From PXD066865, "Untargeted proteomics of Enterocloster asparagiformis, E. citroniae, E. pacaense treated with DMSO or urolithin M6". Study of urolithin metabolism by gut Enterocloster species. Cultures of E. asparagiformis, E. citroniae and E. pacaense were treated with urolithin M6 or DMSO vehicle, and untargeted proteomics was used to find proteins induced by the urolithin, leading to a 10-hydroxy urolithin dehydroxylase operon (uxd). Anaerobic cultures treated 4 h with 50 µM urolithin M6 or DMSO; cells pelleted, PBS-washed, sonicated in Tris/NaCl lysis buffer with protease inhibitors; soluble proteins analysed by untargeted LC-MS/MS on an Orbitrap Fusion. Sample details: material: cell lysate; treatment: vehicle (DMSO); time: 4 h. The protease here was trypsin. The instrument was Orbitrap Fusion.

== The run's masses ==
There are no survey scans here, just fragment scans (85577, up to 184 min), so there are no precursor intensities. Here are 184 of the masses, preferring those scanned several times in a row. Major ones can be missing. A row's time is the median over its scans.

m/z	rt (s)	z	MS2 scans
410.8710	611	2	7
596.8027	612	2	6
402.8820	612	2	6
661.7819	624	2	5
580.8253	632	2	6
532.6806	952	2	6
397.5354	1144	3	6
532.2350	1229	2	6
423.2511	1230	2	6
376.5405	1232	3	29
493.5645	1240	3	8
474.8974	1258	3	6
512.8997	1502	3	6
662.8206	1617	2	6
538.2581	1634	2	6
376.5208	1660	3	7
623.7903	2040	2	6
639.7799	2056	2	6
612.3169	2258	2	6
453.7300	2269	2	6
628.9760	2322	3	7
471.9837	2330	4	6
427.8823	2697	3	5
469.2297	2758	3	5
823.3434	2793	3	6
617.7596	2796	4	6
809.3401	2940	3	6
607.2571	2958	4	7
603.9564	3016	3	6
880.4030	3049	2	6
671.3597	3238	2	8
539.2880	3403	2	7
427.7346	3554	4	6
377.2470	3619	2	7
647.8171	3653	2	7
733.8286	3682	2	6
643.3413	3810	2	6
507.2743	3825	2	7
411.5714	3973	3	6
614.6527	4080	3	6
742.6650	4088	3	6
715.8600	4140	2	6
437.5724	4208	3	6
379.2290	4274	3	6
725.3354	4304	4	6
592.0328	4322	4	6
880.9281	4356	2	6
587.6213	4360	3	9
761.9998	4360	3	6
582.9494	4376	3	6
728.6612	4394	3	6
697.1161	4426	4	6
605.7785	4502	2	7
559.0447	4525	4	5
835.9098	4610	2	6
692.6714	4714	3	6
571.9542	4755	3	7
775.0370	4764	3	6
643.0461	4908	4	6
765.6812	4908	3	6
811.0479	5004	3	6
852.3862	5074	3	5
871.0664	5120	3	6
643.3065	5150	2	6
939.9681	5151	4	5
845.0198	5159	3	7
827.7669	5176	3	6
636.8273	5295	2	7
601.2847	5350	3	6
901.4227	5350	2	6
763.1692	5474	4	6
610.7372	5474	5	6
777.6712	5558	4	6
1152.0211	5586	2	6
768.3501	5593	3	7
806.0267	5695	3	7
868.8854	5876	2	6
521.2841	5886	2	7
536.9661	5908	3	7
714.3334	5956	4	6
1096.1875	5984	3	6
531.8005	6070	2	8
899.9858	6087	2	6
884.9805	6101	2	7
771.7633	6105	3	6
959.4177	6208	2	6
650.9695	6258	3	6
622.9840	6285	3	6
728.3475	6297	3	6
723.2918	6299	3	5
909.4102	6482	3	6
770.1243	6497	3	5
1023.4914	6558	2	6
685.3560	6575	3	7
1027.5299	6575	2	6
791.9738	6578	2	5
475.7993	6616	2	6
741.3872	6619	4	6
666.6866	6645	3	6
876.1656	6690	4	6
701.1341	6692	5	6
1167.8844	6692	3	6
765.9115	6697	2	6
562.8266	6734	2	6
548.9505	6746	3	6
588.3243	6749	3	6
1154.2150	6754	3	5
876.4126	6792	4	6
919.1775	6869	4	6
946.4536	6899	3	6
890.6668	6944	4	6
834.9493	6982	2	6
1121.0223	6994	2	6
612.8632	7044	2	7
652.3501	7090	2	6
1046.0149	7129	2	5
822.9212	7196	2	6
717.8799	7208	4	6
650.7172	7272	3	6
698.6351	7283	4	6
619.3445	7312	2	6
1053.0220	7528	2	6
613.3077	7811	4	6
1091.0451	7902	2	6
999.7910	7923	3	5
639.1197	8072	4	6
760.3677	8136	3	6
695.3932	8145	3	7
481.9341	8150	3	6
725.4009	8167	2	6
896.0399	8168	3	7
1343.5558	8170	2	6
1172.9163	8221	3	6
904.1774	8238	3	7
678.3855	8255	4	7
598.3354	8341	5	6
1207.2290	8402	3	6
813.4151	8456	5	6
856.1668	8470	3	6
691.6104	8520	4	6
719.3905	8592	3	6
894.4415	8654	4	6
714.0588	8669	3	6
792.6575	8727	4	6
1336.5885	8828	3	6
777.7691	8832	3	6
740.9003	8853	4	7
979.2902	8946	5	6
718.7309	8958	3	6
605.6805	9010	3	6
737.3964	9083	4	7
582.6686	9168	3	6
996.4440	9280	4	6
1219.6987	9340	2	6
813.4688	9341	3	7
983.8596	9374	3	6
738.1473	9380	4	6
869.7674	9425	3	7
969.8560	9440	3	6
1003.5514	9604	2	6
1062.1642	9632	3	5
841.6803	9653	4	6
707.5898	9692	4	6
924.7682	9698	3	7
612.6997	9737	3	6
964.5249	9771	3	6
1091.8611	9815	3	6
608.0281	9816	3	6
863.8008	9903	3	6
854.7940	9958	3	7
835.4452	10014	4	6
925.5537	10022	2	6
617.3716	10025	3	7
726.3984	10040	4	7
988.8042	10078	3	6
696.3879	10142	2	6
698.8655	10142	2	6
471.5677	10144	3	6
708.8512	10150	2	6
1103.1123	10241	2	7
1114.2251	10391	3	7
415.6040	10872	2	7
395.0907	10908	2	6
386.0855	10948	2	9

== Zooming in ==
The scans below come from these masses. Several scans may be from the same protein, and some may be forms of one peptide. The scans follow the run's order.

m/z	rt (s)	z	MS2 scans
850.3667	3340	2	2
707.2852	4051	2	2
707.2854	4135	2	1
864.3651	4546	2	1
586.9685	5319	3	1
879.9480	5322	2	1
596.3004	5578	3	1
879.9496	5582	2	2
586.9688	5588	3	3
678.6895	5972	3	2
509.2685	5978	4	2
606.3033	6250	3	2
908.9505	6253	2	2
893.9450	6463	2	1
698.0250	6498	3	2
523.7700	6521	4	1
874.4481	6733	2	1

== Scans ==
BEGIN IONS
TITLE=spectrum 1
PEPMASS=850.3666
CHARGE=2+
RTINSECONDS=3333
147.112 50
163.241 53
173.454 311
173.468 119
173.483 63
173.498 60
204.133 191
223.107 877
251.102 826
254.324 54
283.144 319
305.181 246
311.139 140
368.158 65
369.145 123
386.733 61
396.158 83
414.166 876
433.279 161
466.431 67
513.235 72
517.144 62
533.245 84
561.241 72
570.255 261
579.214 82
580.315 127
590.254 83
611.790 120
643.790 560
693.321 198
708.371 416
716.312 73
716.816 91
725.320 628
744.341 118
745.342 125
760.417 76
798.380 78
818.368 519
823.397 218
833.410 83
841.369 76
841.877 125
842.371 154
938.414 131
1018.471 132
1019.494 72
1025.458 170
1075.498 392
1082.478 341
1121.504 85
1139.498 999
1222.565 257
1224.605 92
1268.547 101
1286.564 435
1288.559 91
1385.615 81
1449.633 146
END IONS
Likeliest peptide: SYYFGGSDDGAM(+15.99)KTGK
Certainty: near certain
Lower-ranked matches: none
Peaks accounted for: 147.112 = y1, 204.133 = y2, 223.107 = a2, 251.102 = b2, 283.144 = int YF-28, 305.181 = y3, 311.139 = int YF, 368.158 = int YFG, 396.158 = b3-18, 414.166 = b3, 433.279 = y4, 513.235 = y10(2+), 561.241 = b4, 570.255 = y12(2+), 580.315 = y5, 611.790 = y13-64(2+), 643.790 = y13(2+), 693.321 = y14-64(2+), 708.371 = y7, 716.312 = y14-18(2+), 716.816 = y14-17(2+), 725.320 = y14(2+), 818.368 = parent-64(2+), 823.397 = y8, 841.369 = parent-18(2+), 841.877 = parent-18(2+) iso1, 938.414 = y9, 1025.458 = y10, 1075.498 = y12-64, 1082.478 = y11, 1121.504 = y12-18, 1139.498 = y12, 1222.565 = y13-64, 1268.547 = y13-18, 1286.564 = y13, 1449.633 = y14

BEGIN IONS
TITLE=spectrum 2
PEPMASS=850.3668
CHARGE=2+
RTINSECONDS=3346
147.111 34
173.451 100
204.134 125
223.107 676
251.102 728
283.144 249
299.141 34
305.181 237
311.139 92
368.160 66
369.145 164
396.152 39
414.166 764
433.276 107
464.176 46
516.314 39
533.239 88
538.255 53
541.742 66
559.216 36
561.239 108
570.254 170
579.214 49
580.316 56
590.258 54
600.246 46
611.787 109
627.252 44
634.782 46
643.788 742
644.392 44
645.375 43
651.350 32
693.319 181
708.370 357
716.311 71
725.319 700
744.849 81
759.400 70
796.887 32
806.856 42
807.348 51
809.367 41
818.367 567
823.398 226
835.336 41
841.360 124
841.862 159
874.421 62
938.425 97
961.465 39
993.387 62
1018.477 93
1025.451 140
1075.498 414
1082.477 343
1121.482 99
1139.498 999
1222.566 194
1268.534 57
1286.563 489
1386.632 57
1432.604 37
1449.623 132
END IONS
Same precursor as scan 1 and at about the same time. The peaks in common include scan 1's y10, y11, y12, y12(2+), y13, y13(2+), y14 and y14(2+).
Likeliest peptide: SYYFGGSDDGAM(+15.99)KTGK
Certainty: near certain
Lower-ranked matches: none
Peaks accounted for: 147.111 = y1, 204.134 = y2, 223.107 = a2, 251.102 = b2, 283.144 = int YF-28, 305.181 = y3, 311.139 = int YF, 368.160 = int YFG, 396.152 = b3-18, 414.166 = b3, 433.276 = y4, 516.314 = y5-64, 533.239 = a4, 538.255 = y12-64(2+), 541.742 = y11(2+), 561.239 = b4, 570.254 = y12(2+), 580.316 = y5, 600.246 = b5-18, 611.787 = y13-64(2+), 634.782 = y13-18(2+), 643.788 = y13(2+), 651.350 = y6, 693.319 = y14-64(2+), 708.370 = y7, 716.311 = y14-18(2+), 725.319 = y14(2+), 759.400 = y8-64, 806.856 = y15(2+), 818.367 = parent-64(2+), 823.398 = y8, 841.360 = parent-18(2+), 841.862 = parent-17(2+), 874.421 = y9-64, 938.425 = y9, 1018.477 = y11-64, 1025.451 = y10, 1075.498 = y12-64, 1082.477 = y11, 1121.482 = y12-18, 1139.498 = y12, 1222.566 = y13-64, 1286.563 = y13, 1432.604 = y14-17, 1449.623 = y14

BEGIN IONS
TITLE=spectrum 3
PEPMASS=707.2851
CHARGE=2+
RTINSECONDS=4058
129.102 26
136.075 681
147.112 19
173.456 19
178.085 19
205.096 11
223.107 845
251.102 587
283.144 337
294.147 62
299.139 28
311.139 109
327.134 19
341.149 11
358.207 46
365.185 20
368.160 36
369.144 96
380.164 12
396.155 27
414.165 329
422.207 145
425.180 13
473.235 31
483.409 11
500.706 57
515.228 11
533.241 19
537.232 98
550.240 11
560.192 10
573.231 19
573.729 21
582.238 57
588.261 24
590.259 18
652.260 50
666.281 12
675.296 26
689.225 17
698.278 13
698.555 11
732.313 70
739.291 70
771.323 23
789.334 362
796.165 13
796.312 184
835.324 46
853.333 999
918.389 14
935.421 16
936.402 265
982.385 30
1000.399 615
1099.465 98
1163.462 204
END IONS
Against scan 1, the neutral mass is about 286.16 Da lighter. The peaks in common include scan 1's b2, b3 and y1. Shifted by that mass: that scan's y5 to 294.147 (y2 here), y7 to 422.207 (y4 here), y8 to 537.232 (y5 here), y9 to 652.260 (y6 here), y10 to 739.291 (y7 here).
Likeliest peptide: SYYFGGSDDGAM(+15.99)K
Certainty: near certain
Lower-ranked matches: none
Peaks accounted for: 129.102 = y1-18, 136.075 = Y immonium, 147.112 = y1, 205.096 = int FG, 223.107 = a2, 251.102 = b2, 283.144 = int YF-28, 294.147 = y2, 299.139 = int YY-28, 311.139 = int YF, 327.134 = int YY, 358.207 = y4-64, 365.185 = y3, 368.160 = int YFG, 396.155 = b3-18, 414.165 = b3, 422.207 = y4, 425.180 = int YFGG, 473.235 = y5-64, 500.706 = y10(2+), 537.232 = y5, 550.240 = y11-64(2+), 573.231 = y11-18(2+), 573.729 = y11-17(2+), 582.238 = y11(2+), 588.261 = y6-64, 652.260 = y6, 675.296 = y7-64, 698.278 = parent-18(2+), 732.313 = y8-64, 739.291 = y7, 789.334 = y9-64, 796.312 = y8, 835.324 = y9-18, 853.333 = y9, 936.402 = y10-64, 982.385 = y10-18, 1000.399 = y10, 1099.465 = y11-64, 1163.462 = y11

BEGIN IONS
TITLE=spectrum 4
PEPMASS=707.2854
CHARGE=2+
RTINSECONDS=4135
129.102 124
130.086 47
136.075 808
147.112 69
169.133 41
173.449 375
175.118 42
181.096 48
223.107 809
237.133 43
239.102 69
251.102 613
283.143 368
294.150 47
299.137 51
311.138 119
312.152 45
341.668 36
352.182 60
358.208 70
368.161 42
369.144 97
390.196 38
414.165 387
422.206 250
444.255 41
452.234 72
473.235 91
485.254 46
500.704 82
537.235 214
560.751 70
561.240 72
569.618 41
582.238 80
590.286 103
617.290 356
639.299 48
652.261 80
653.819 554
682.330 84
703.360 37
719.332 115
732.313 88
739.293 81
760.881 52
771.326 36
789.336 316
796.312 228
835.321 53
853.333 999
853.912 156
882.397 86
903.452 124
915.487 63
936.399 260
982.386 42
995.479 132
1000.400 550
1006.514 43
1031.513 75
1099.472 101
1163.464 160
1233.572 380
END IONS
Same precursor as scan 3. Shared peaks include that scan's y6, y7, y8, y9, y10, y10(2+), y11 and y11(2+).
Likeliest peptide: SYYFGGSDDGAM(+15.99)K
Certainty: near certain
Lower-ranked matches: none
Peaks accounted for: 129.102 = y1-18, 130.086 = y1-17, 136.075 = Y immonium, 147.112 = y1, 223.107 = a2, 251.102 = b2, 283.143 = int YF-28, 294.150 = y2, 311.138 = int YF, 358.208 = y4-64, 368.161 = int YFG, 414.165 = b3, 422.206 = y4, 473.235 = y5-64, 500.704 = y10(2+), 537.235 = y5, 561.240 = b4, 582.238 = y11(2+), 652.261 = y6, 732.313 = y8-64, 739.293 = y7, 789.336 = y9-64, 796.312 = y8, 835.321 = y9-18, 853.333 = y9, 936.399 = y10-64, 982.386 = y10-18, 1000.400 = y10, 1099.472 = y11-64, 1163.464 = y11

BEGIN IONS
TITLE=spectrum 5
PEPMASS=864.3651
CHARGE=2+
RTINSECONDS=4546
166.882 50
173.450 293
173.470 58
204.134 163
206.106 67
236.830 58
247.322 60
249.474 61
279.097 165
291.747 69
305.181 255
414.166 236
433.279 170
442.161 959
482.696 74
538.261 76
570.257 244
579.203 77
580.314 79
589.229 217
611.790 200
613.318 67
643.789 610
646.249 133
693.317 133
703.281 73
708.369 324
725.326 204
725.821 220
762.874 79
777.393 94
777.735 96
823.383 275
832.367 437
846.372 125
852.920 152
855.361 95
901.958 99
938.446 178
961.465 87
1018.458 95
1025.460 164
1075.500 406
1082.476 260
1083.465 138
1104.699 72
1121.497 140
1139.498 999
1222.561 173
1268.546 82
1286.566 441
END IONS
Relative to scan 2, this peptide measures about 28.00 Da heavier. Shared peaks include scan 2's y7, y10, y11, y12, y12(2+), y13, y13(2+) and y14(2+). Moved by the same mass: that scan's b2 to 279.097, b3 to 442.161, b4 to 589.229.
Likeliest peptide: (+27.99)-SYYFGGSDDGAM(+15.99)KTGK
Certainty: very likely
Lower-ranked matches: none
Peaks accounted for: 204.134 = y2, 279.097 = b2, 305.181 = y3, 414.166 = a3, 433.279 = y4, 442.161 = b3, 570.257 = y12(2+), 580.314 = y5, 589.229 = b4, 611.790 = y13-64(2+), 643.789 = y13(2+), 646.249 = b5, 693.317 = y14-64(2+), 703.281 = b6, 708.369 = y7, 725.326 = y14(2+), 725.821 = y14(2+) iso1, 832.367 = parent-64(2+), 855.361 = parent-18(2+), 961.465 = y10-64, 1025.460 = y10, 1075.500 = y12-64, 1082.476 = y11, 1121.497 = y12-18, 1139.498 = y12, 1268.546 = y13-18, 1286.566 = y13

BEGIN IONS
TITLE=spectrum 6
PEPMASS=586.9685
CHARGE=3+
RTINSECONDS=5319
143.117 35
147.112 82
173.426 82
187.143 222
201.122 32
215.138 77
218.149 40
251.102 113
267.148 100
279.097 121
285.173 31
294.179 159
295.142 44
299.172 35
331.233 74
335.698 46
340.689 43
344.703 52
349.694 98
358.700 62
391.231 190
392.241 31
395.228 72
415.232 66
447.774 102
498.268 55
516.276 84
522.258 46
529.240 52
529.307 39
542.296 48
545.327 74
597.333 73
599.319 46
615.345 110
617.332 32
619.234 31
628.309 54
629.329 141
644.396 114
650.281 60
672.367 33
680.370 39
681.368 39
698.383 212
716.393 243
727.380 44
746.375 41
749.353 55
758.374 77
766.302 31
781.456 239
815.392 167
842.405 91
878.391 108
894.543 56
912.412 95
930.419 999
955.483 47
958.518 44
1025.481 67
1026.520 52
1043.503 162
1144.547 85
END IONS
Likeliest peptide: TGKQTVTIDGESFTFK
Certainty: near certain
Lower-ranked matches: none
Peaks accounted for: 147.112 = y1, 187.143 = int TI-28, 201.122 = int TV, 215.138 = int TI, 294.179 = y2, 299.172 = b6-18(2+), 349.694 = b7-18(2+), 358.700 = b7(2+), 395.228 = y3, 415.232 = b4, 498.268 = b5-18, 516.276 = b5, 522.258 = y9(2+), 542.296 = y4, 597.333 = b6-18, 615.345 = b6, 629.329 = y5, 698.383 = b7-18, 716.393 = b7, 758.374 = y6, 815.392 = y7, 912.412 = y8-18, 930.419 = y8, 1043.503 = y9, 1144.547 = y10

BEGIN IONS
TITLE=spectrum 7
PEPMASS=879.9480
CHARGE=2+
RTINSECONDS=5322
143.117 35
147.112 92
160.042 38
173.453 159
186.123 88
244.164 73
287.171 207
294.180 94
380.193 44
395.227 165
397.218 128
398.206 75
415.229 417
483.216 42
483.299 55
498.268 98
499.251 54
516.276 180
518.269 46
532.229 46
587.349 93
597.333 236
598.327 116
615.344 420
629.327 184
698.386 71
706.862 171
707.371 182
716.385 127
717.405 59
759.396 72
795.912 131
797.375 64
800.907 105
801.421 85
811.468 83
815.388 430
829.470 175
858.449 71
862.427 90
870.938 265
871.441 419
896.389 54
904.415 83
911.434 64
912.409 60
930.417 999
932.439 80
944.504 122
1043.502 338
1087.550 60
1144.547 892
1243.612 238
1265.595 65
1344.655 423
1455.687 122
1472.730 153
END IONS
The same neutral mass as scan 6, at another charge and at about the same time. Recurring here: that scan's y1, y2, y3, y5, y7, y8, y9 and y10.
Likeliest peptide: TGKQTVTIDGESFTFK
Certainty: near certain
Lower-ranked matches: none
Peaks accounted for: 147.112 = y1, 186.123 = int GK, 287.171 = b3, 294.180 = y2, 395.227 = y3, 397.218 = b4-18, 398.206 = b4-17, 415.229 = b4, 498.268 = b5-18, 499.251 = b5-17, 516.276 = b5, 587.349 = a6, 597.333 = b6-18, 615.344 = b6, 629.327 = y5, 698.386 = b7-18, 716.385 = b7, 797.375 = y7-18, 800.907 = y14(2+), 811.468 = b8-18, 815.388 = y7, 829.470 = b8, 870.938 = parent-18(2+), 871.441 = parent-17(2+), 912.409 = y8-18, 930.417 = y8, 944.504 = b9, 1043.502 = y9, 1144.547 = y10, 1243.612 = y11, 1344.655 = y12, 1455.687 = y13-17, 1472.730 = y13

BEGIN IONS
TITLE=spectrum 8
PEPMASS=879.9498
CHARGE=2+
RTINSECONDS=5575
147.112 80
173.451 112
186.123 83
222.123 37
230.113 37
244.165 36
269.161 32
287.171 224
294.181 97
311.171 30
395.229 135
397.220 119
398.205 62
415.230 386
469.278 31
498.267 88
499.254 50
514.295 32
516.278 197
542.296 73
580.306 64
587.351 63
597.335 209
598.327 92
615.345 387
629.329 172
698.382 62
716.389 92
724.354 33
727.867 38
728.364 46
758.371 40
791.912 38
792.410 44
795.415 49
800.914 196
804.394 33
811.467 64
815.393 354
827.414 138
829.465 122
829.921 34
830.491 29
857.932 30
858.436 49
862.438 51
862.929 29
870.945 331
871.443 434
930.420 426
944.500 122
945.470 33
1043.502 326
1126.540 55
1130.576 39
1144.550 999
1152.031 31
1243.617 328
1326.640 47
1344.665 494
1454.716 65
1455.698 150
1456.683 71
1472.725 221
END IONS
The same neutral mass as scan 6, in a different charge state, but 4 min later. The peaks in common include scan 6's y3, y4, y5, y6, y7, y8, y9 and y10.
Likeliest peptide: TGKQTVTIDGESFTFK
Certainty: near certain
Lower-ranked matches: none
Peaks accounted for: 147.112 = y1, 186.123 = int GK, 230.113 = int QT, 269.161 = b3-18, 287.171 = b3, 294.181 = y2, 395.229 = y3, 397.220 = b4-18, 398.205 = b4-17, 415.230 = b4, 498.267 = b5-18, 499.254 = b5-17, 516.278 = b5, 542.296 = y4, 587.351 = a6, 597.335 = b6-18, 615.345 = b6, 629.329 = y5, 698.382 = b7-18, 716.389 = b7, 724.354 = b14-18(2+), 727.867 = y13-18(2+), 728.364 = y13-18(2+) iso1, 758.371 = y6, 791.912 = y14-18(2+), 792.410 = y14-18(2+) iso1, 800.914 = y14(2+), 811.467 = b8-18, 815.393 = y7, 870.945 = parent-18(2+), 871.443 = parent-17(2+), 930.420 = y8, 944.500 = b9, 1043.502 = y9, 1126.540 = y10-18, 1130.576 = b11, 1144.550 = y10, 1243.617 = y11, 1344.665 = y12, 1454.716 = y13-18, 1455.698 = y13-17, 1472.725 = y13

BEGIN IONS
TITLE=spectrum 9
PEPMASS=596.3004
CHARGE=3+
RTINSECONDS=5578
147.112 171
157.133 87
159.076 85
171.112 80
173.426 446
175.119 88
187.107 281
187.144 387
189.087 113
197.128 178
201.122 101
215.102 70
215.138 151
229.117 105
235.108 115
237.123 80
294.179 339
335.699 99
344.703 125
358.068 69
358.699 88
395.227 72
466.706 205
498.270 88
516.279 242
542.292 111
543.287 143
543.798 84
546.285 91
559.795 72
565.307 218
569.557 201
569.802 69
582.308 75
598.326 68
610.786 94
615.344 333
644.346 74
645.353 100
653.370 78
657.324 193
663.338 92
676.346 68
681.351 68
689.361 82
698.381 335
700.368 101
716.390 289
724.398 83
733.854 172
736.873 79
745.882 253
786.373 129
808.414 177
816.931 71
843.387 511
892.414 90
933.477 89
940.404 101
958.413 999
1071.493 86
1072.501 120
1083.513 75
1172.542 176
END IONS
Relative to scan 8, the neutral mass is about 27.99 Da heavier. Shared peaks include scan 8's b5, b6, b7, y1, y2, y3 and y4. Shifted by that mass: that scan's y5 to 657.324, y7 to 843.387, y8 to 958.413, y9 to 1071.493, y10 to 1172.542.
Likeliest peptide: TGKQTVTIDGES(+27.99)FTFK
Certainty: very likely
Lower-ranked matches: none
Peaks accounted for: 147.112 = y1, 159.076 = b2, 187.144 = int TI-28, 197.128 = int TI-18, 201.122 = int TV, 215.138 = int TI, 229.117 = int ID, 294.179 = y2, 358.699 = b7(2+), 395.227 = y3, 498.270 = b5-18, 516.279 = b5, 542.292 = y4, 615.344 = b6, 657.324 = y5, 698.381 = b7-18, 716.390 = b7, 843.387 = y7, 940.404 = y8-18, 958.413 = y8, 1071.493 = y9, 1172.542 = y10

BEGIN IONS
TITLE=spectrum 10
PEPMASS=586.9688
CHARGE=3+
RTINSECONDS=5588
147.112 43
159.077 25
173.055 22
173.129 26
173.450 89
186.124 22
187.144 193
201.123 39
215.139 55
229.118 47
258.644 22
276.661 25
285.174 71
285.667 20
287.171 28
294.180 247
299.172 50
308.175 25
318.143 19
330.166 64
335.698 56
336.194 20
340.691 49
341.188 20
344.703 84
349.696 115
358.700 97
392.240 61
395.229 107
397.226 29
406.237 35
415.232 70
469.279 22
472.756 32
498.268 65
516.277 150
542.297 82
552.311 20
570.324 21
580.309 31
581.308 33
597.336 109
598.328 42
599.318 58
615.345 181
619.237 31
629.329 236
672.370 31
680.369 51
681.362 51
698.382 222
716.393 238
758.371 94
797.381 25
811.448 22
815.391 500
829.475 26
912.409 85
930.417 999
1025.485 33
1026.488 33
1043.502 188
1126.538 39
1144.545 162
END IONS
The same neutral mass as scan 8, at another charge and at about the same time. Recurring here: that scan's y3, y4, y5, y6, y7, y8, y9 and y10.
Likeliest peptide: TGKQTVTIDGESFTFK
Certainty: near certain
Lower-ranked matches: none
Peaks accounted for: 147.112 = y1, 159.077 = b2, 173.055 = int DG, 173.129 = int TV-28, 186.124 = int GK, 187.144 = int TI-28, 201.123 = int TV, 215.139 = int TI, 229.118 = int ID, 258.644 = b5(2+), 287.171 = b3, 294.180 = y2, 299.172 = b6-18(2+), 308.175 = b6(2+), 330.166 = int TID, 349.696 = b7-18(2+), 358.700 = b7(2+), 395.229 = y3, 406.237 = b8-18(2+), 415.232 = b4, 472.756 = b9(2+), 498.268 = b5-18, 516.277 = b5, 542.297 = y4, 597.336 = b6-18, 615.345 = b6, 629.329 = y5, 698.382 = b7-18, 716.393 = b7, 758.371 = y6, 797.381 = y7-18, 815.391 = y7, 829.475 = b8, 912.409 = y8-18, 930.417 = y8, 1025.485 = y9-18, 1026.488 = y9-18 iso1, 1043.502 = y9, 1126.538 = y10-18, 1144.545 = y10

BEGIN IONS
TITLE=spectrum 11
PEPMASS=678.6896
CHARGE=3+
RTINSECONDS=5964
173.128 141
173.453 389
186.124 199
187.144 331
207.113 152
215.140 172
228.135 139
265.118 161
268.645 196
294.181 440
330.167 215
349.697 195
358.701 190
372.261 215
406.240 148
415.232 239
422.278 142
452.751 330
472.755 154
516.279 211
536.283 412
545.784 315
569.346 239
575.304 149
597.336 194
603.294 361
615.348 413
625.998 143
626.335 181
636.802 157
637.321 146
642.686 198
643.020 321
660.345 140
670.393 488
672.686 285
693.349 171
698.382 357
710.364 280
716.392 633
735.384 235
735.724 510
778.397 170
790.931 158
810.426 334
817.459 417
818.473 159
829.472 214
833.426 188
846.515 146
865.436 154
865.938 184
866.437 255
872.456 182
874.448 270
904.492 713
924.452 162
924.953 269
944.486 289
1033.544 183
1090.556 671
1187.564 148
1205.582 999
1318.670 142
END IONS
Compared with scan 8, the neutral mass is about 275.16 Da heavier. Recurring here: scan 8's b4, b5, b6, b7 and y2. Moved by the same mass: scan 8's y1 to 422.278 (y3 here), y3 to 670.393 (y5 here), y4 to 817.459 (y6 here), y5 to 904.492 (y7 here), y6 to 1033.544 (y8 here).
Likeliest peptide: TGKQTVTIDGESFTFKFK
Certainty: near certain
Lower-ranked matches: none
Peaks accounted for: 186.124 = int GK, 187.144 = int TI-28, 215.140 = int TI, 294.181 = y2, 330.167 = int TID, 349.697 = b7-18(2+), 358.701 = b7(2+), 406.240 = b8-18(2+), 415.232 = b4, 422.278 = y3, 452.751 = y7(2+), 472.755 = b9(2+), 516.279 = b5, 545.784 = y9(2+), 569.346 = y4, 597.336 = b6-18, 603.294 = y10(2+), 615.348 = b6, 625.998 = y16(3+), 626.335 = y16(3+) iso1, 670.393 = y5, 672.686 = parent-18(3+), 698.382 = b7-18, 710.364 = y12(2+), 716.392 = b7, 810.426 = y14(2+), 817.459 = y6, 829.472 = b8, 865.436 = y15-18(2+), 865.938 = y15-17(2+), 866.437 = y15-17(2+) iso1, 874.448 = y15(2+), 904.492 = y7, 1033.544 = y8, 1090.556 = y9, 1187.564 = y10-18, 1205.582 = y10, 1318.670 = y11

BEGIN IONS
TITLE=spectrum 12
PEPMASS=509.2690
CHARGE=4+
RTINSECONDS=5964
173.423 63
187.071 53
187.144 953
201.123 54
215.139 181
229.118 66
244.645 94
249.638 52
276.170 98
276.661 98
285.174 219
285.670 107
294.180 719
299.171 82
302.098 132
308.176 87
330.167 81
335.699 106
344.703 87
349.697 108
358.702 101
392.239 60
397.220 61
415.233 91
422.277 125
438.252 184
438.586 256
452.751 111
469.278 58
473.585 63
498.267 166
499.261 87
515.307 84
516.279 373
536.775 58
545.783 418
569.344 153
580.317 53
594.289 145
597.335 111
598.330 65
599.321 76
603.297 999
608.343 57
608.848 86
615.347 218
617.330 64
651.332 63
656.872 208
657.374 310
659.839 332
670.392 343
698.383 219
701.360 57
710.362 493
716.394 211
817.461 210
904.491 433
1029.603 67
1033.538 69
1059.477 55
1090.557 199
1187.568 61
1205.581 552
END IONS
Same neutral mass as scan 11, at another charge and at about the same time. Recurring here: that scan's y7, y7(2+), y8, y9, y9(2+), y10, y10(2+) and y12(2+).
Likeliest peptide: TGKQTVTIDGESFTFKFK
Certainty: near certain
Lower-ranked matches: none
Peaks accounted for: 187.071 = int GE, 187.144 = int TI-28, 201.123 = int TV, 215.139 = int TI, 229.118 = int ID, 249.638 = b5-18(2+), 276.170 = y2-18, 276.661 = y4-17(2+), 285.174 = y4(2+), 294.180 = y2, 299.171 = b6-18(2+), 302.098 = int DGE, 308.176 = b6(2+), 330.167 = int TID, 335.699 = y5(2+), 349.697 = b7-18(2+), 358.702 = b7(2+), 397.220 = b4-18, 415.233 = b4, 422.277 = y3, 452.751 = y7(2+), 498.267 = b5-18, 516.279 = b5, 536.775 = y9-18(2+), 545.783 = y9(2+), 569.344 = y4, 594.289 = y10-18(2+), 597.335 = b6-18, 603.297 = y10(2+), 615.347 = b6, 659.839 = y11(2+), 670.392 = y5, 698.383 = b7-18, 701.360 = y12-18(2+), 710.362 = y12(2+), 716.394 = b7, 817.461 = y6, 904.491 = y7, 1033.538 = y8, 1090.557 = y9, 1187.568 = y10-18, 1205.581 = y10

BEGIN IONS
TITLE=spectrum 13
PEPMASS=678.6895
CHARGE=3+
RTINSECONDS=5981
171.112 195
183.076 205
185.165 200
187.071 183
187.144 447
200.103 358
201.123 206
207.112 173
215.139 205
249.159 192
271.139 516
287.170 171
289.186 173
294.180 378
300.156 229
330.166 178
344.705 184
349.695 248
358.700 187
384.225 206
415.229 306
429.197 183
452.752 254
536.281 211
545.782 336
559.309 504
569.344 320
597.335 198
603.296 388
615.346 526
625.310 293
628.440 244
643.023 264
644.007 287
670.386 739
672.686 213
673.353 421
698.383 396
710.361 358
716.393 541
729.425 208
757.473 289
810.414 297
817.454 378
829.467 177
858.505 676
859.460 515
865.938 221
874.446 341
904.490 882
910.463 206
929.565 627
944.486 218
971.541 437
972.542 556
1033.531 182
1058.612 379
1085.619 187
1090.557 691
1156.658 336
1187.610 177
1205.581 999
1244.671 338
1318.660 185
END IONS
Same neutral mass as scan 12, at another charge and at about the same time. The peaks in common include scan 12's y7, y7(2+), y8, y9, y9(2+), y10, y10(2+) and y12(2+).
Likeliest peptide: TGKQTVTIDGESFTFKFK
Certainty: near certain
Lower-ranked matches: none
Peaks accounted for: 187.071 = int GE, 187.144 = int TI-28, 201.123 = int TV, 215.139 = int TI, 287.170 = b3, 294.180 = y2, 330.166 = int TID, 349.695 = b7-18(2+), 358.700 = b7(2+), 415.229 = b4, 452.752 = y7(2+), 545.782 = y9(2+), 569.344 = y4, 597.335 = b6-18, 603.296 = y10(2+), 615.346 = b6, 670.386 = y5, 672.686 = parent-18(3+), 698.383 = b7-18, 710.361 = y12(2+), 716.393 = b7, 810.414 = y14(2+), 817.454 = y6, 829.467 = b8, 865.938 = y15-17(2+), 874.446 = y15(2+), 904.490 = y7, 1033.531 = y8, 1090.557 = y9, 1205.581 = y10, 1318.660 = y11

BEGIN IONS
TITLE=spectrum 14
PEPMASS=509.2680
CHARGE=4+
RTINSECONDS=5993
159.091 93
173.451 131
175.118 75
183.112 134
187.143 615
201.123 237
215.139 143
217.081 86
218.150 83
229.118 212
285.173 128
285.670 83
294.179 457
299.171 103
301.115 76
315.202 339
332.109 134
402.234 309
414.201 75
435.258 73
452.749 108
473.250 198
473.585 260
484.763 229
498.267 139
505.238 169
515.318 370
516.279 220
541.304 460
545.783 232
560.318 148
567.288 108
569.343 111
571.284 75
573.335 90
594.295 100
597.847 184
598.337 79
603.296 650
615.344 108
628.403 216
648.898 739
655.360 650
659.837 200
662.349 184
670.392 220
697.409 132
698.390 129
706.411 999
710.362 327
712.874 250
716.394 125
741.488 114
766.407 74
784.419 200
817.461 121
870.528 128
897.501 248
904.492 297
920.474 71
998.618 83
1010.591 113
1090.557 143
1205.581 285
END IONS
The same neutral mass as scan 13, in a different charge state and at about the same time. The peaks in common include scan 13's y6, y7, y7(2+), y9, y9(2+), y10, y10(2+) and y12(2+).
Likeliest peptide: TGKQTVTIDGESFTFKFK
Certainty: near certain
Lower-ranked matches: none
Peaks accounted for: 285.173 = y4(2+), 294.179 = y2, 299.171 = b6-18(2+), 452.749 = y7(2+), 498.267 = b5-18, 516.279 = b5, 545.783 = y9(2+), 569.343 = y4, 594.295 = y10-18(2+), 603.296 = y10(2+), 615.344 = b6, 659.837 = y11(2+), 670.392 = y5, 698.390 = b7-18, 710.362 = y12(2+), 716.394 = b7, 817.461 = y6, 904.492 = y7, 1090.557 = y9, 1205.581 = y10

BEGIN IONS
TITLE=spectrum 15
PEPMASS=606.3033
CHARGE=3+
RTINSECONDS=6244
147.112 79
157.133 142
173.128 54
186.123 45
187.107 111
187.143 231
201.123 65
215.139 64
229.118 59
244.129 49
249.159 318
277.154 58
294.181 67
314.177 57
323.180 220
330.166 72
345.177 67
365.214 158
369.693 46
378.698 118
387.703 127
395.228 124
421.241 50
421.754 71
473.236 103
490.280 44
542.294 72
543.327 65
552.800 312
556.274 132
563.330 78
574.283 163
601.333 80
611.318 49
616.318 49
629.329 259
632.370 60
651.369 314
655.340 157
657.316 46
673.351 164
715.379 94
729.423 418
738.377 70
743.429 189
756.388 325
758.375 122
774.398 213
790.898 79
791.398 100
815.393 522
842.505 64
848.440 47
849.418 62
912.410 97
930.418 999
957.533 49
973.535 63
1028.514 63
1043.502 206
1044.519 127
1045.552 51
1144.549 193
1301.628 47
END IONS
Relative to scan 8, the neutral mass is about 58.00 Da heavier. Recurring here: scan 8's y3, y4, y5, y6, y7, y8, y9 and y10. Shifted by that mass: scan 8's b3 to 345.177, b4 to 473.236, b5 to 574.283, b6 to 673.351, b7 to 774.398.
Likeliest peptide: TGK(+58.01)QTVTIDGESFTFK
Certainty: likely
Lower-ranked matches: none
Peaks accounted for: 147.112 = y1, 173.128 = int TV-28, 187.143 = int TI-28, 201.123 = int TV, 215.139 = int TI, 229.118 = int ID, 244.129 = int GK(+58.01), 277.154 = y2-17, 294.181 = y2, 330.166 = int TID, 345.177 = b3, 378.698 = b7-18(2+), 387.703 = b7(2+), 395.228 = y3, 473.236 = b4, 542.294 = y4, 556.274 = b5-18, 574.283 = b5, 611.318 = y5-18, 629.329 = y5, 655.340 = b6-18, 673.351 = b6, 756.388 = b7-18, 758.375 = y6, 774.398 = b7, 815.393 = y7, 849.418 = y15-18(2+), 912.410 = y8-18, 930.418 = y8, 1043.502 = y9, 1144.549 = y10

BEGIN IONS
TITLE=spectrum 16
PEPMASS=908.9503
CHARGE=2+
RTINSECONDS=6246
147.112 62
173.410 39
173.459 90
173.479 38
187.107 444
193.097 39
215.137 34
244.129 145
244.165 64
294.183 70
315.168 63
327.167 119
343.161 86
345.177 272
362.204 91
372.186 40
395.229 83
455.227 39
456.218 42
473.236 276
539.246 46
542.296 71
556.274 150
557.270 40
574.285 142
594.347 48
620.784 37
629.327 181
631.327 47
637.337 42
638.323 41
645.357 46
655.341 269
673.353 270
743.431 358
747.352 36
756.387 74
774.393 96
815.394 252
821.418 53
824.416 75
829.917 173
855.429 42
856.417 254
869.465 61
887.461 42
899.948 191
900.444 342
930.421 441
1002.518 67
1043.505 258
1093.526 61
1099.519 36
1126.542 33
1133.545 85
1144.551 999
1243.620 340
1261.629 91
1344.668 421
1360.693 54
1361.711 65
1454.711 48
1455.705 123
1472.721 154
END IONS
Against scan 8, this peptide measures about 58.00 Da heavier. Shared peaks include scan 8's y5, y7, y8, y9, y10, y11, y12 and y13. Shifted by that mass: scan 8's b3 to 345.177, b4 to 473.236, b5 to 574.285, b6 to 673.353, b7 to 774.393.
Likeliest peptide: TGK(+58.01)QTVTIDGESFTFK
Certainty: likely
Lower-ranked matches: none
Peaks accounted for: 147.112 = y1, 215.137 = int TI, 244.129 = int GK(+58.01), 294.183 = y2, 315.168 = int K(+58.01)Q, 327.167 = b3-18, 345.177 = b3, 372.186 = int GK(+58.01)Q, 395.229 = y3, 455.227 = b4-18, 473.236 = b4, 542.296 = y4, 556.274 = b5-18, 574.285 = b5, 629.327 = y5, 645.357 = a6, 655.341 = b6-18, 673.353 = b6, 756.387 = b7-18, 774.393 = b7, 815.394 = y7, 829.917 = y14(2+), 869.465 = b8-18, 899.948 = parent-18(2+), 900.444 = parent-17(2+), 930.421 = y8, 1002.518 = b9, 1043.505 = y9, 1126.542 = y10-18, 1144.551 = y10, 1243.620 = y11, 1344.668 = y12, 1454.711 = y13-18, 1455.705 = y13-17, 1472.721 = y13

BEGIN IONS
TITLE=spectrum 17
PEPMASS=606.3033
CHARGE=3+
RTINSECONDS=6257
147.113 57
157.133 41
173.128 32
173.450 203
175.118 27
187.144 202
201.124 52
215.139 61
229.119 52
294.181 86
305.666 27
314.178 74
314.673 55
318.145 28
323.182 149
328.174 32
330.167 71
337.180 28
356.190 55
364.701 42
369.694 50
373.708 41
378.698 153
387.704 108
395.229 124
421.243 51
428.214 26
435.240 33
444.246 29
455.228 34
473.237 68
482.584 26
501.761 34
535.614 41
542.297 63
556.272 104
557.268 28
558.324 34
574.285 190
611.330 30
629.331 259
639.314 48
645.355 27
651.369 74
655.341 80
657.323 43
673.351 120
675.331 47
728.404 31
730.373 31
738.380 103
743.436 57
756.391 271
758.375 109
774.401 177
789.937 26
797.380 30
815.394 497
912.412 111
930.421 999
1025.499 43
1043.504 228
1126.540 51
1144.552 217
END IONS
Against scan 8, the neutral mass is about 58.00 Da heavier. The peaks in common include that scan's y3, y4, y5, y6, y7, y8, y9 and y10. Shifted by that mass: that scan's b4 to 473.237, b5 to 574.285, b6 to 673.351, b7 to 774.401.
Likeliest peptide: TGK(+58.01)QTVTIDGESFTFK
Certainty: likely
Lower-ranked matches: none
Peaks accounted for: 147.113 = y1, 173.128 = int TV-28, 187.144 = int TI-28, 201.124 = int TV, 215.139 = int TI, 229.119 = int ID, 294.181 = y2, 328.174 = b6-18(2+), 330.167 = int TID, 337.180 = b6(2+), 378.698 = b7-18(2+), 387.704 = b7(2+), 395.229 = y3, 435.240 = b8-18(2+), 444.246 = b8(2+), 455.228 = b4-18, 473.237 = b4, 501.761 = b9(2+), 542.297 = y4, 556.272 = b5-18, 574.285 = b5, 629.331 = y5, 645.355 = a6, 655.341 = b6-18, 673.351 = b6, 756.391 = b7-18, 758.375 = y6, 774.401 = b7, 797.380 = y7-18, 815.394 = y7, 912.412 = y8-18, 930.421 = y8, 1025.499 = y9-18, 1043.504 = y9, 1126.540 = y10-18, 1144.552 = y10

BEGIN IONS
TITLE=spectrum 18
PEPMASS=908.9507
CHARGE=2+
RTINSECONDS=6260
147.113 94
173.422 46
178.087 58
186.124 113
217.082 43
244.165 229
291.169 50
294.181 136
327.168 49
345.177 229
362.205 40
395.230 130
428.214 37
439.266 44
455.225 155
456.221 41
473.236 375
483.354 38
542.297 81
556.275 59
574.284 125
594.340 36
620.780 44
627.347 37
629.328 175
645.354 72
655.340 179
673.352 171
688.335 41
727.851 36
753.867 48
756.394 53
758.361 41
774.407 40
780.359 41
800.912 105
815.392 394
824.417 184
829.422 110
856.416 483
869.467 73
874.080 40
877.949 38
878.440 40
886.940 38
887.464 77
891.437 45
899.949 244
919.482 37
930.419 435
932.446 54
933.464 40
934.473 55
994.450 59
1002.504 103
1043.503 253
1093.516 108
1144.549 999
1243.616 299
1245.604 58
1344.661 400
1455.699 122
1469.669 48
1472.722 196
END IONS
Likeliest peptide: no reliable match

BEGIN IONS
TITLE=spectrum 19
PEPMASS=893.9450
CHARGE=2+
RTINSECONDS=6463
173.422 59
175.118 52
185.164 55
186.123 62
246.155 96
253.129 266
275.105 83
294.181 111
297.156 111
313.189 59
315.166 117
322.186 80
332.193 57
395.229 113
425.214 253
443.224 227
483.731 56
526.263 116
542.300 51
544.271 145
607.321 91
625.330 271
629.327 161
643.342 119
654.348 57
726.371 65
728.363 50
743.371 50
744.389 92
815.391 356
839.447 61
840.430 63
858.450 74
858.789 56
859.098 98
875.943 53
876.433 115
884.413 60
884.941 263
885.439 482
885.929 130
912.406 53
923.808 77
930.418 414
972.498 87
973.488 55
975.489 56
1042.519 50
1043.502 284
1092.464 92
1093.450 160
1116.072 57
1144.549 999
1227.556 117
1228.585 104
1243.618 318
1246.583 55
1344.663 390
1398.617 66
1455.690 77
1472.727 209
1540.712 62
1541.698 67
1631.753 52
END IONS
The same neutral mass as scan 9, at another charge, but 15 min later. A modification may sit on another residue here, which would move the fragments between the two sites. Shared peaks include that scan's y2, y3 and y4.
Likeliest peptide: (+27.99)-TGKQTVTIDGESFTFK
Certainty: likely
Lower-ranked matches: TGK(+27.99)QTVTIDGESFTFK [long shot]
Same sequence; the site is what is uncertain.
Peaks accounted for under the best match: 186.123 = int GK, 294.181 = y2, 297.156 = b3-18, 315.166 = b3, 395.229 = y3, 425.214 = b4-18, 443.224 = b4, 526.263 = b5-18, 542.300 = y4, 544.271 = b5, 625.330 = b6-18, 629.327 = y5, 643.342 = b6, 726.371 = b7-18, 744.389 = b7, 815.391 = y7, 884.941 = parent-18(2+), 885.439 = parent-17(2+), 912.406 = y8-18, 930.418 = y8, 972.498 = b9, 1043.502 = y9, 1144.549 = y10, 1243.618 = y11, 1344.663 = y12, 1455.690 = y13-17, 1472.727 = y13

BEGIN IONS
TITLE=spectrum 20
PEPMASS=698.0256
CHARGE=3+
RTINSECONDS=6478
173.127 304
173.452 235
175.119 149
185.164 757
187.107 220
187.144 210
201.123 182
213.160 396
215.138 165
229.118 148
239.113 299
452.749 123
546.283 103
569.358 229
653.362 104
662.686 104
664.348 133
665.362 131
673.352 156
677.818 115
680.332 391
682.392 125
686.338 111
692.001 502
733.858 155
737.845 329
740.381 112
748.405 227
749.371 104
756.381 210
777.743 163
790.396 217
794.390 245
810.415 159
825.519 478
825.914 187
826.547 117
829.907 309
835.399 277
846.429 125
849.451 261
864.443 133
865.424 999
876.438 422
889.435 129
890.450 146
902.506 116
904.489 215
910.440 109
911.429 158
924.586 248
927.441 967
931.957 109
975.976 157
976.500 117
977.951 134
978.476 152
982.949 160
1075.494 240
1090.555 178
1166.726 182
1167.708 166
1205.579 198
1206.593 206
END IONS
Likeliest peptide: TGK(+58.01)QTVTIDGESFTFKFK
Certainty: long shot
Lower-ranked matches: none
Peaks accounted for: 452.749 = y7(2+), 653.362 = y5-17, 673.352 = b6, 756.381 = b7-18, 810.415 = y14(2+), 904.489 = y7, 1090.555 = y9, 1205.579 = y10

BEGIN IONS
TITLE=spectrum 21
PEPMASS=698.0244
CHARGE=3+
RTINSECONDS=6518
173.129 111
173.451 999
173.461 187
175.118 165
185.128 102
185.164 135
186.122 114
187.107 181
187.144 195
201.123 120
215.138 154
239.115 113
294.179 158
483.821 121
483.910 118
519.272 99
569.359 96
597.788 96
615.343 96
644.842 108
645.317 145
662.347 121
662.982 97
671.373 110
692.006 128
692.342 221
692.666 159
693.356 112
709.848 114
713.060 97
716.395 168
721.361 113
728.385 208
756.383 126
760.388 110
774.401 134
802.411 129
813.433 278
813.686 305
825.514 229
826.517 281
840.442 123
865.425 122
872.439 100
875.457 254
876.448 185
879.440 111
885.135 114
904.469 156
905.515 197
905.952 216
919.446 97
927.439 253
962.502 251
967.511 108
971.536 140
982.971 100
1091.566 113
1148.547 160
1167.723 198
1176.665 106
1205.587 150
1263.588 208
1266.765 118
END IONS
Relative to scan 11, this peptide measures about 58.00 Da heavier. Shared peaks include scan 11's b6, b7 and y2. Shifted by that mass: that scan's y5 to 728.385, y6 to 875.457, y7 to 962.502, y9 to 1148.547, y10 to 1263.588.
Likeliest peptide: TGKQTVTIDGESFTFK(+58.01)FK
Certainty: likely
Lower-ranked matches: none
Peaks accounted for: 294.179 = y2, 615.343 = b6, 692.006 = parent-18(3+), 692.342 = parent-17(3+), 716.395 = b7, 728.385 = y5, 875.457 = y6, 962.502 = y7, 967.511 = y16(2+), 1148.547 = y9, 1263.588 = y10

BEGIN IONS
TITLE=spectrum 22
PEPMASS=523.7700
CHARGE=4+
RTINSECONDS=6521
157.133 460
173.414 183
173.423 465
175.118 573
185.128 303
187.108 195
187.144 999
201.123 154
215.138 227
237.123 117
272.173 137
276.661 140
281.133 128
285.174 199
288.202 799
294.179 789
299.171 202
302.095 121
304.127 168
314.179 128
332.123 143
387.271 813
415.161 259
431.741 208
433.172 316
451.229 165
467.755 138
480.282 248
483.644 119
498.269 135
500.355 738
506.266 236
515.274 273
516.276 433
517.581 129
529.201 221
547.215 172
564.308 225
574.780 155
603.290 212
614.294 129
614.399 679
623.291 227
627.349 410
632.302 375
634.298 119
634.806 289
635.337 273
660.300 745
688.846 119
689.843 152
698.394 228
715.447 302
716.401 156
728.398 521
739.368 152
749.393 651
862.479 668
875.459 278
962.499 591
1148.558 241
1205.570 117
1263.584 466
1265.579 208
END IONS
Relative to scan 11, the neutral mass is about 58.00 Da heavier. Shared peaks include that scan's b5, b7 and y2. Moved by the same mass: that scan's y3 to 480.282, y4 to 627.349, y5 to 728.398, y6 to 875.459, y7 to 962.499.
Likeliest peptide: TGKQTVTIDGESFTFK(+58.01)FK
Certainty: likely
Lower-ranked matches: none
Peaks accounted for: 294.179 = y2, 299.171 = b6-18(2+), 302.095 = int DGE, 314.179 = y4(2+), 480.282 = y3, 498.269 = b5-18, 516.276 = b5, 574.780 = y9(2+), 623.291 = y10-18(2+), 627.349 = y4, 632.302 = y10(2+), 688.846 = y11(2+), 698.394 = b7-18, 716.401 = b7, 728.398 = y5, 739.368 = y12(2+), 875.459 = y6, 962.499 = y7, 1148.558 = y9, 1263.584 = y10

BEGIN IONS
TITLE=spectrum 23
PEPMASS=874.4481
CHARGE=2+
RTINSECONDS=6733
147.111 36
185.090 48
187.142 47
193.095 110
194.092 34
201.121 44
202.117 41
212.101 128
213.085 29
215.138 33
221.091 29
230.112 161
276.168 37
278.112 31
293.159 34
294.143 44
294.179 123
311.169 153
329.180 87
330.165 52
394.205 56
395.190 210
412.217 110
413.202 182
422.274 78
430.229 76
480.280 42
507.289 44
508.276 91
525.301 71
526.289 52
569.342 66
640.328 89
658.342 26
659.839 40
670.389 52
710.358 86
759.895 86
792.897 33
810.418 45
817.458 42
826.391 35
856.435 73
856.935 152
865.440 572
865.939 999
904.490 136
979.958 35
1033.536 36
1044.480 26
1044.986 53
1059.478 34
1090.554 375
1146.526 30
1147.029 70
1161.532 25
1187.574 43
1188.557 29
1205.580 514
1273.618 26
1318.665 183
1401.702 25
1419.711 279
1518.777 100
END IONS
Compared with scan 14, the neutral mass is about 286.16 Da lighter. Shared peaks include that scan's y4, y5, y6, y7, y9, y10, y11(2+) and y12(2+). Shifted by that mass: that scan's b5 to 230.112 (b2 here), b6 to 329.180 (b3 here), b7 to 430.229 (b4 here).
Likeliest peptide: QTVTIDGESFTFKFK
Certainty: near certain
Lower-ranked matches: none
Peaks accounted for: 147.111 = y1, 187.142 = int TI-28, 201.121 = int TV, 202.117 = a2, 212.101 = b2-18, 213.085 = b2-17, 215.138 = int TI, 230.112 = b2, 276.168 = y2-18, 294.179 = y2, 311.169 = b3-18, 329.180 = b3, 330.165 = int TID, 412.217 = b4-18, 413.202 = b4-17, 422.274 = y3, 430.229 = b4, 525.301 = b5-18, 526.289 = b5-17, 569.342 = y4, 640.328 = b6-18, 658.342 = b6, 659.839 = y11(2+), 670.389 = y5, 710.358 = y12(2+), 759.895 = y13(2+), 810.418 = y14(2+), 817.458 = y6, 826.391 = b8-18, 865.440 = parent-18(2+), 865.939 = parent-17(2+), 904.490 = y7, 1033.536 = y8, 1090.554 = y9, 1161.532 = b11-18, 1187.574 = y10-18, 1188.557 = y10-17, 1205.580 = y10, 1318.665 = y11, 1401.702 = y12-18, 1419.711 = y12, 1518.777 = y13

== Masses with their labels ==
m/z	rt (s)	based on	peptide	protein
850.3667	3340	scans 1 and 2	SYYFGGSDDGAM(+15.99)KTGK	Cell wall-binding repeat protein (C0DBP8)
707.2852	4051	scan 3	SYYFGGSDDGAM(+15.99)K	Cell wall-binding repeat protein (C0DBP8)
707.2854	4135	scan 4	SYYFGGSDDGAM(+15.99)K	Cell wall-binding repeat protein (C0DBP8)
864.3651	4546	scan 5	(+27.99)-SYYFGGSDDGAM(+15.99)KTGK	Cell wall-binding repeat protein (C0DBP8)
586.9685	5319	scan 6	TGKQTVTIDGESFTFK	Cell wall-binding repeat protein (C0DBP8)
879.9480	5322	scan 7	TGKQTVTIDGESFTFK	Cell wall-binding repeat protein (C0DBP8)
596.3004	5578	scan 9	TGKQTVTIDGES(+27.99)FTFK	Cell wall-binding repeat protein (C0DBP8)
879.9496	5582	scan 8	TGKQTVTIDGESFTFK	Cell wall-binding repeat protein (C0DBP8)
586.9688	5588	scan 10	TGKQTVTIDGESFTFK	Cell wall-binding repeat protein (C0DBP8)
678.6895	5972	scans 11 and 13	TGKQTVTIDGESFTFKFK	Cell wall-binding repeat protein (C0DBP8)
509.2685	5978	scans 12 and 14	TGKQTVTIDGESFTFKFK	Cell wall-binding repeat protein (C0DBP8)
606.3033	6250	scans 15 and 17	TGK(+58.01)QTVTIDGESFTFK (uncertain)	Cell wall-binding repeat protein (C0DBP8), if the peptide is right
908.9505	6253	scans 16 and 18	TGK(+58.01)QTVTIDGESFTFK (uncertain)	Cell wall-binding repeat protein (C0DBP8), if the peptide is right
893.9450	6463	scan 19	(+27.99)-TGKQTVTIDGESFTFK (site uncertain)	Cell wall-binding repeat protein (C0DBP8)
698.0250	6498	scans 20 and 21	TGKQTVTIDGESFTFK(+58.01)FK (uncertain)	Cell wall-binding repeat protein (C0DBP8), if the peptide is right
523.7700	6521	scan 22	TGKQTVTIDGESFTFK(+58.01)FK (uncertain)	Cell wall-binding repeat protein (C0DBP8), if the peptide is right
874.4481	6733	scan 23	QTVTIDGESFTFKFK	Cell wall-binding repeat protein (C0DBP8)

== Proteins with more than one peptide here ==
- Scans 1, 2, 3, 4, 5, 6, 7, 8, 9, 10, 11, 12, 13, 14, 19 and 23: 5 peptides of Cell wall-binding repeat protein (CLOSTASPAR_06705, C0DBP8, [Clostridium] asparagiforme). These scans cover residues 349-379 of its 501 residues. Scans 15, 16, 17, 20, 21 and 22 may belong here too.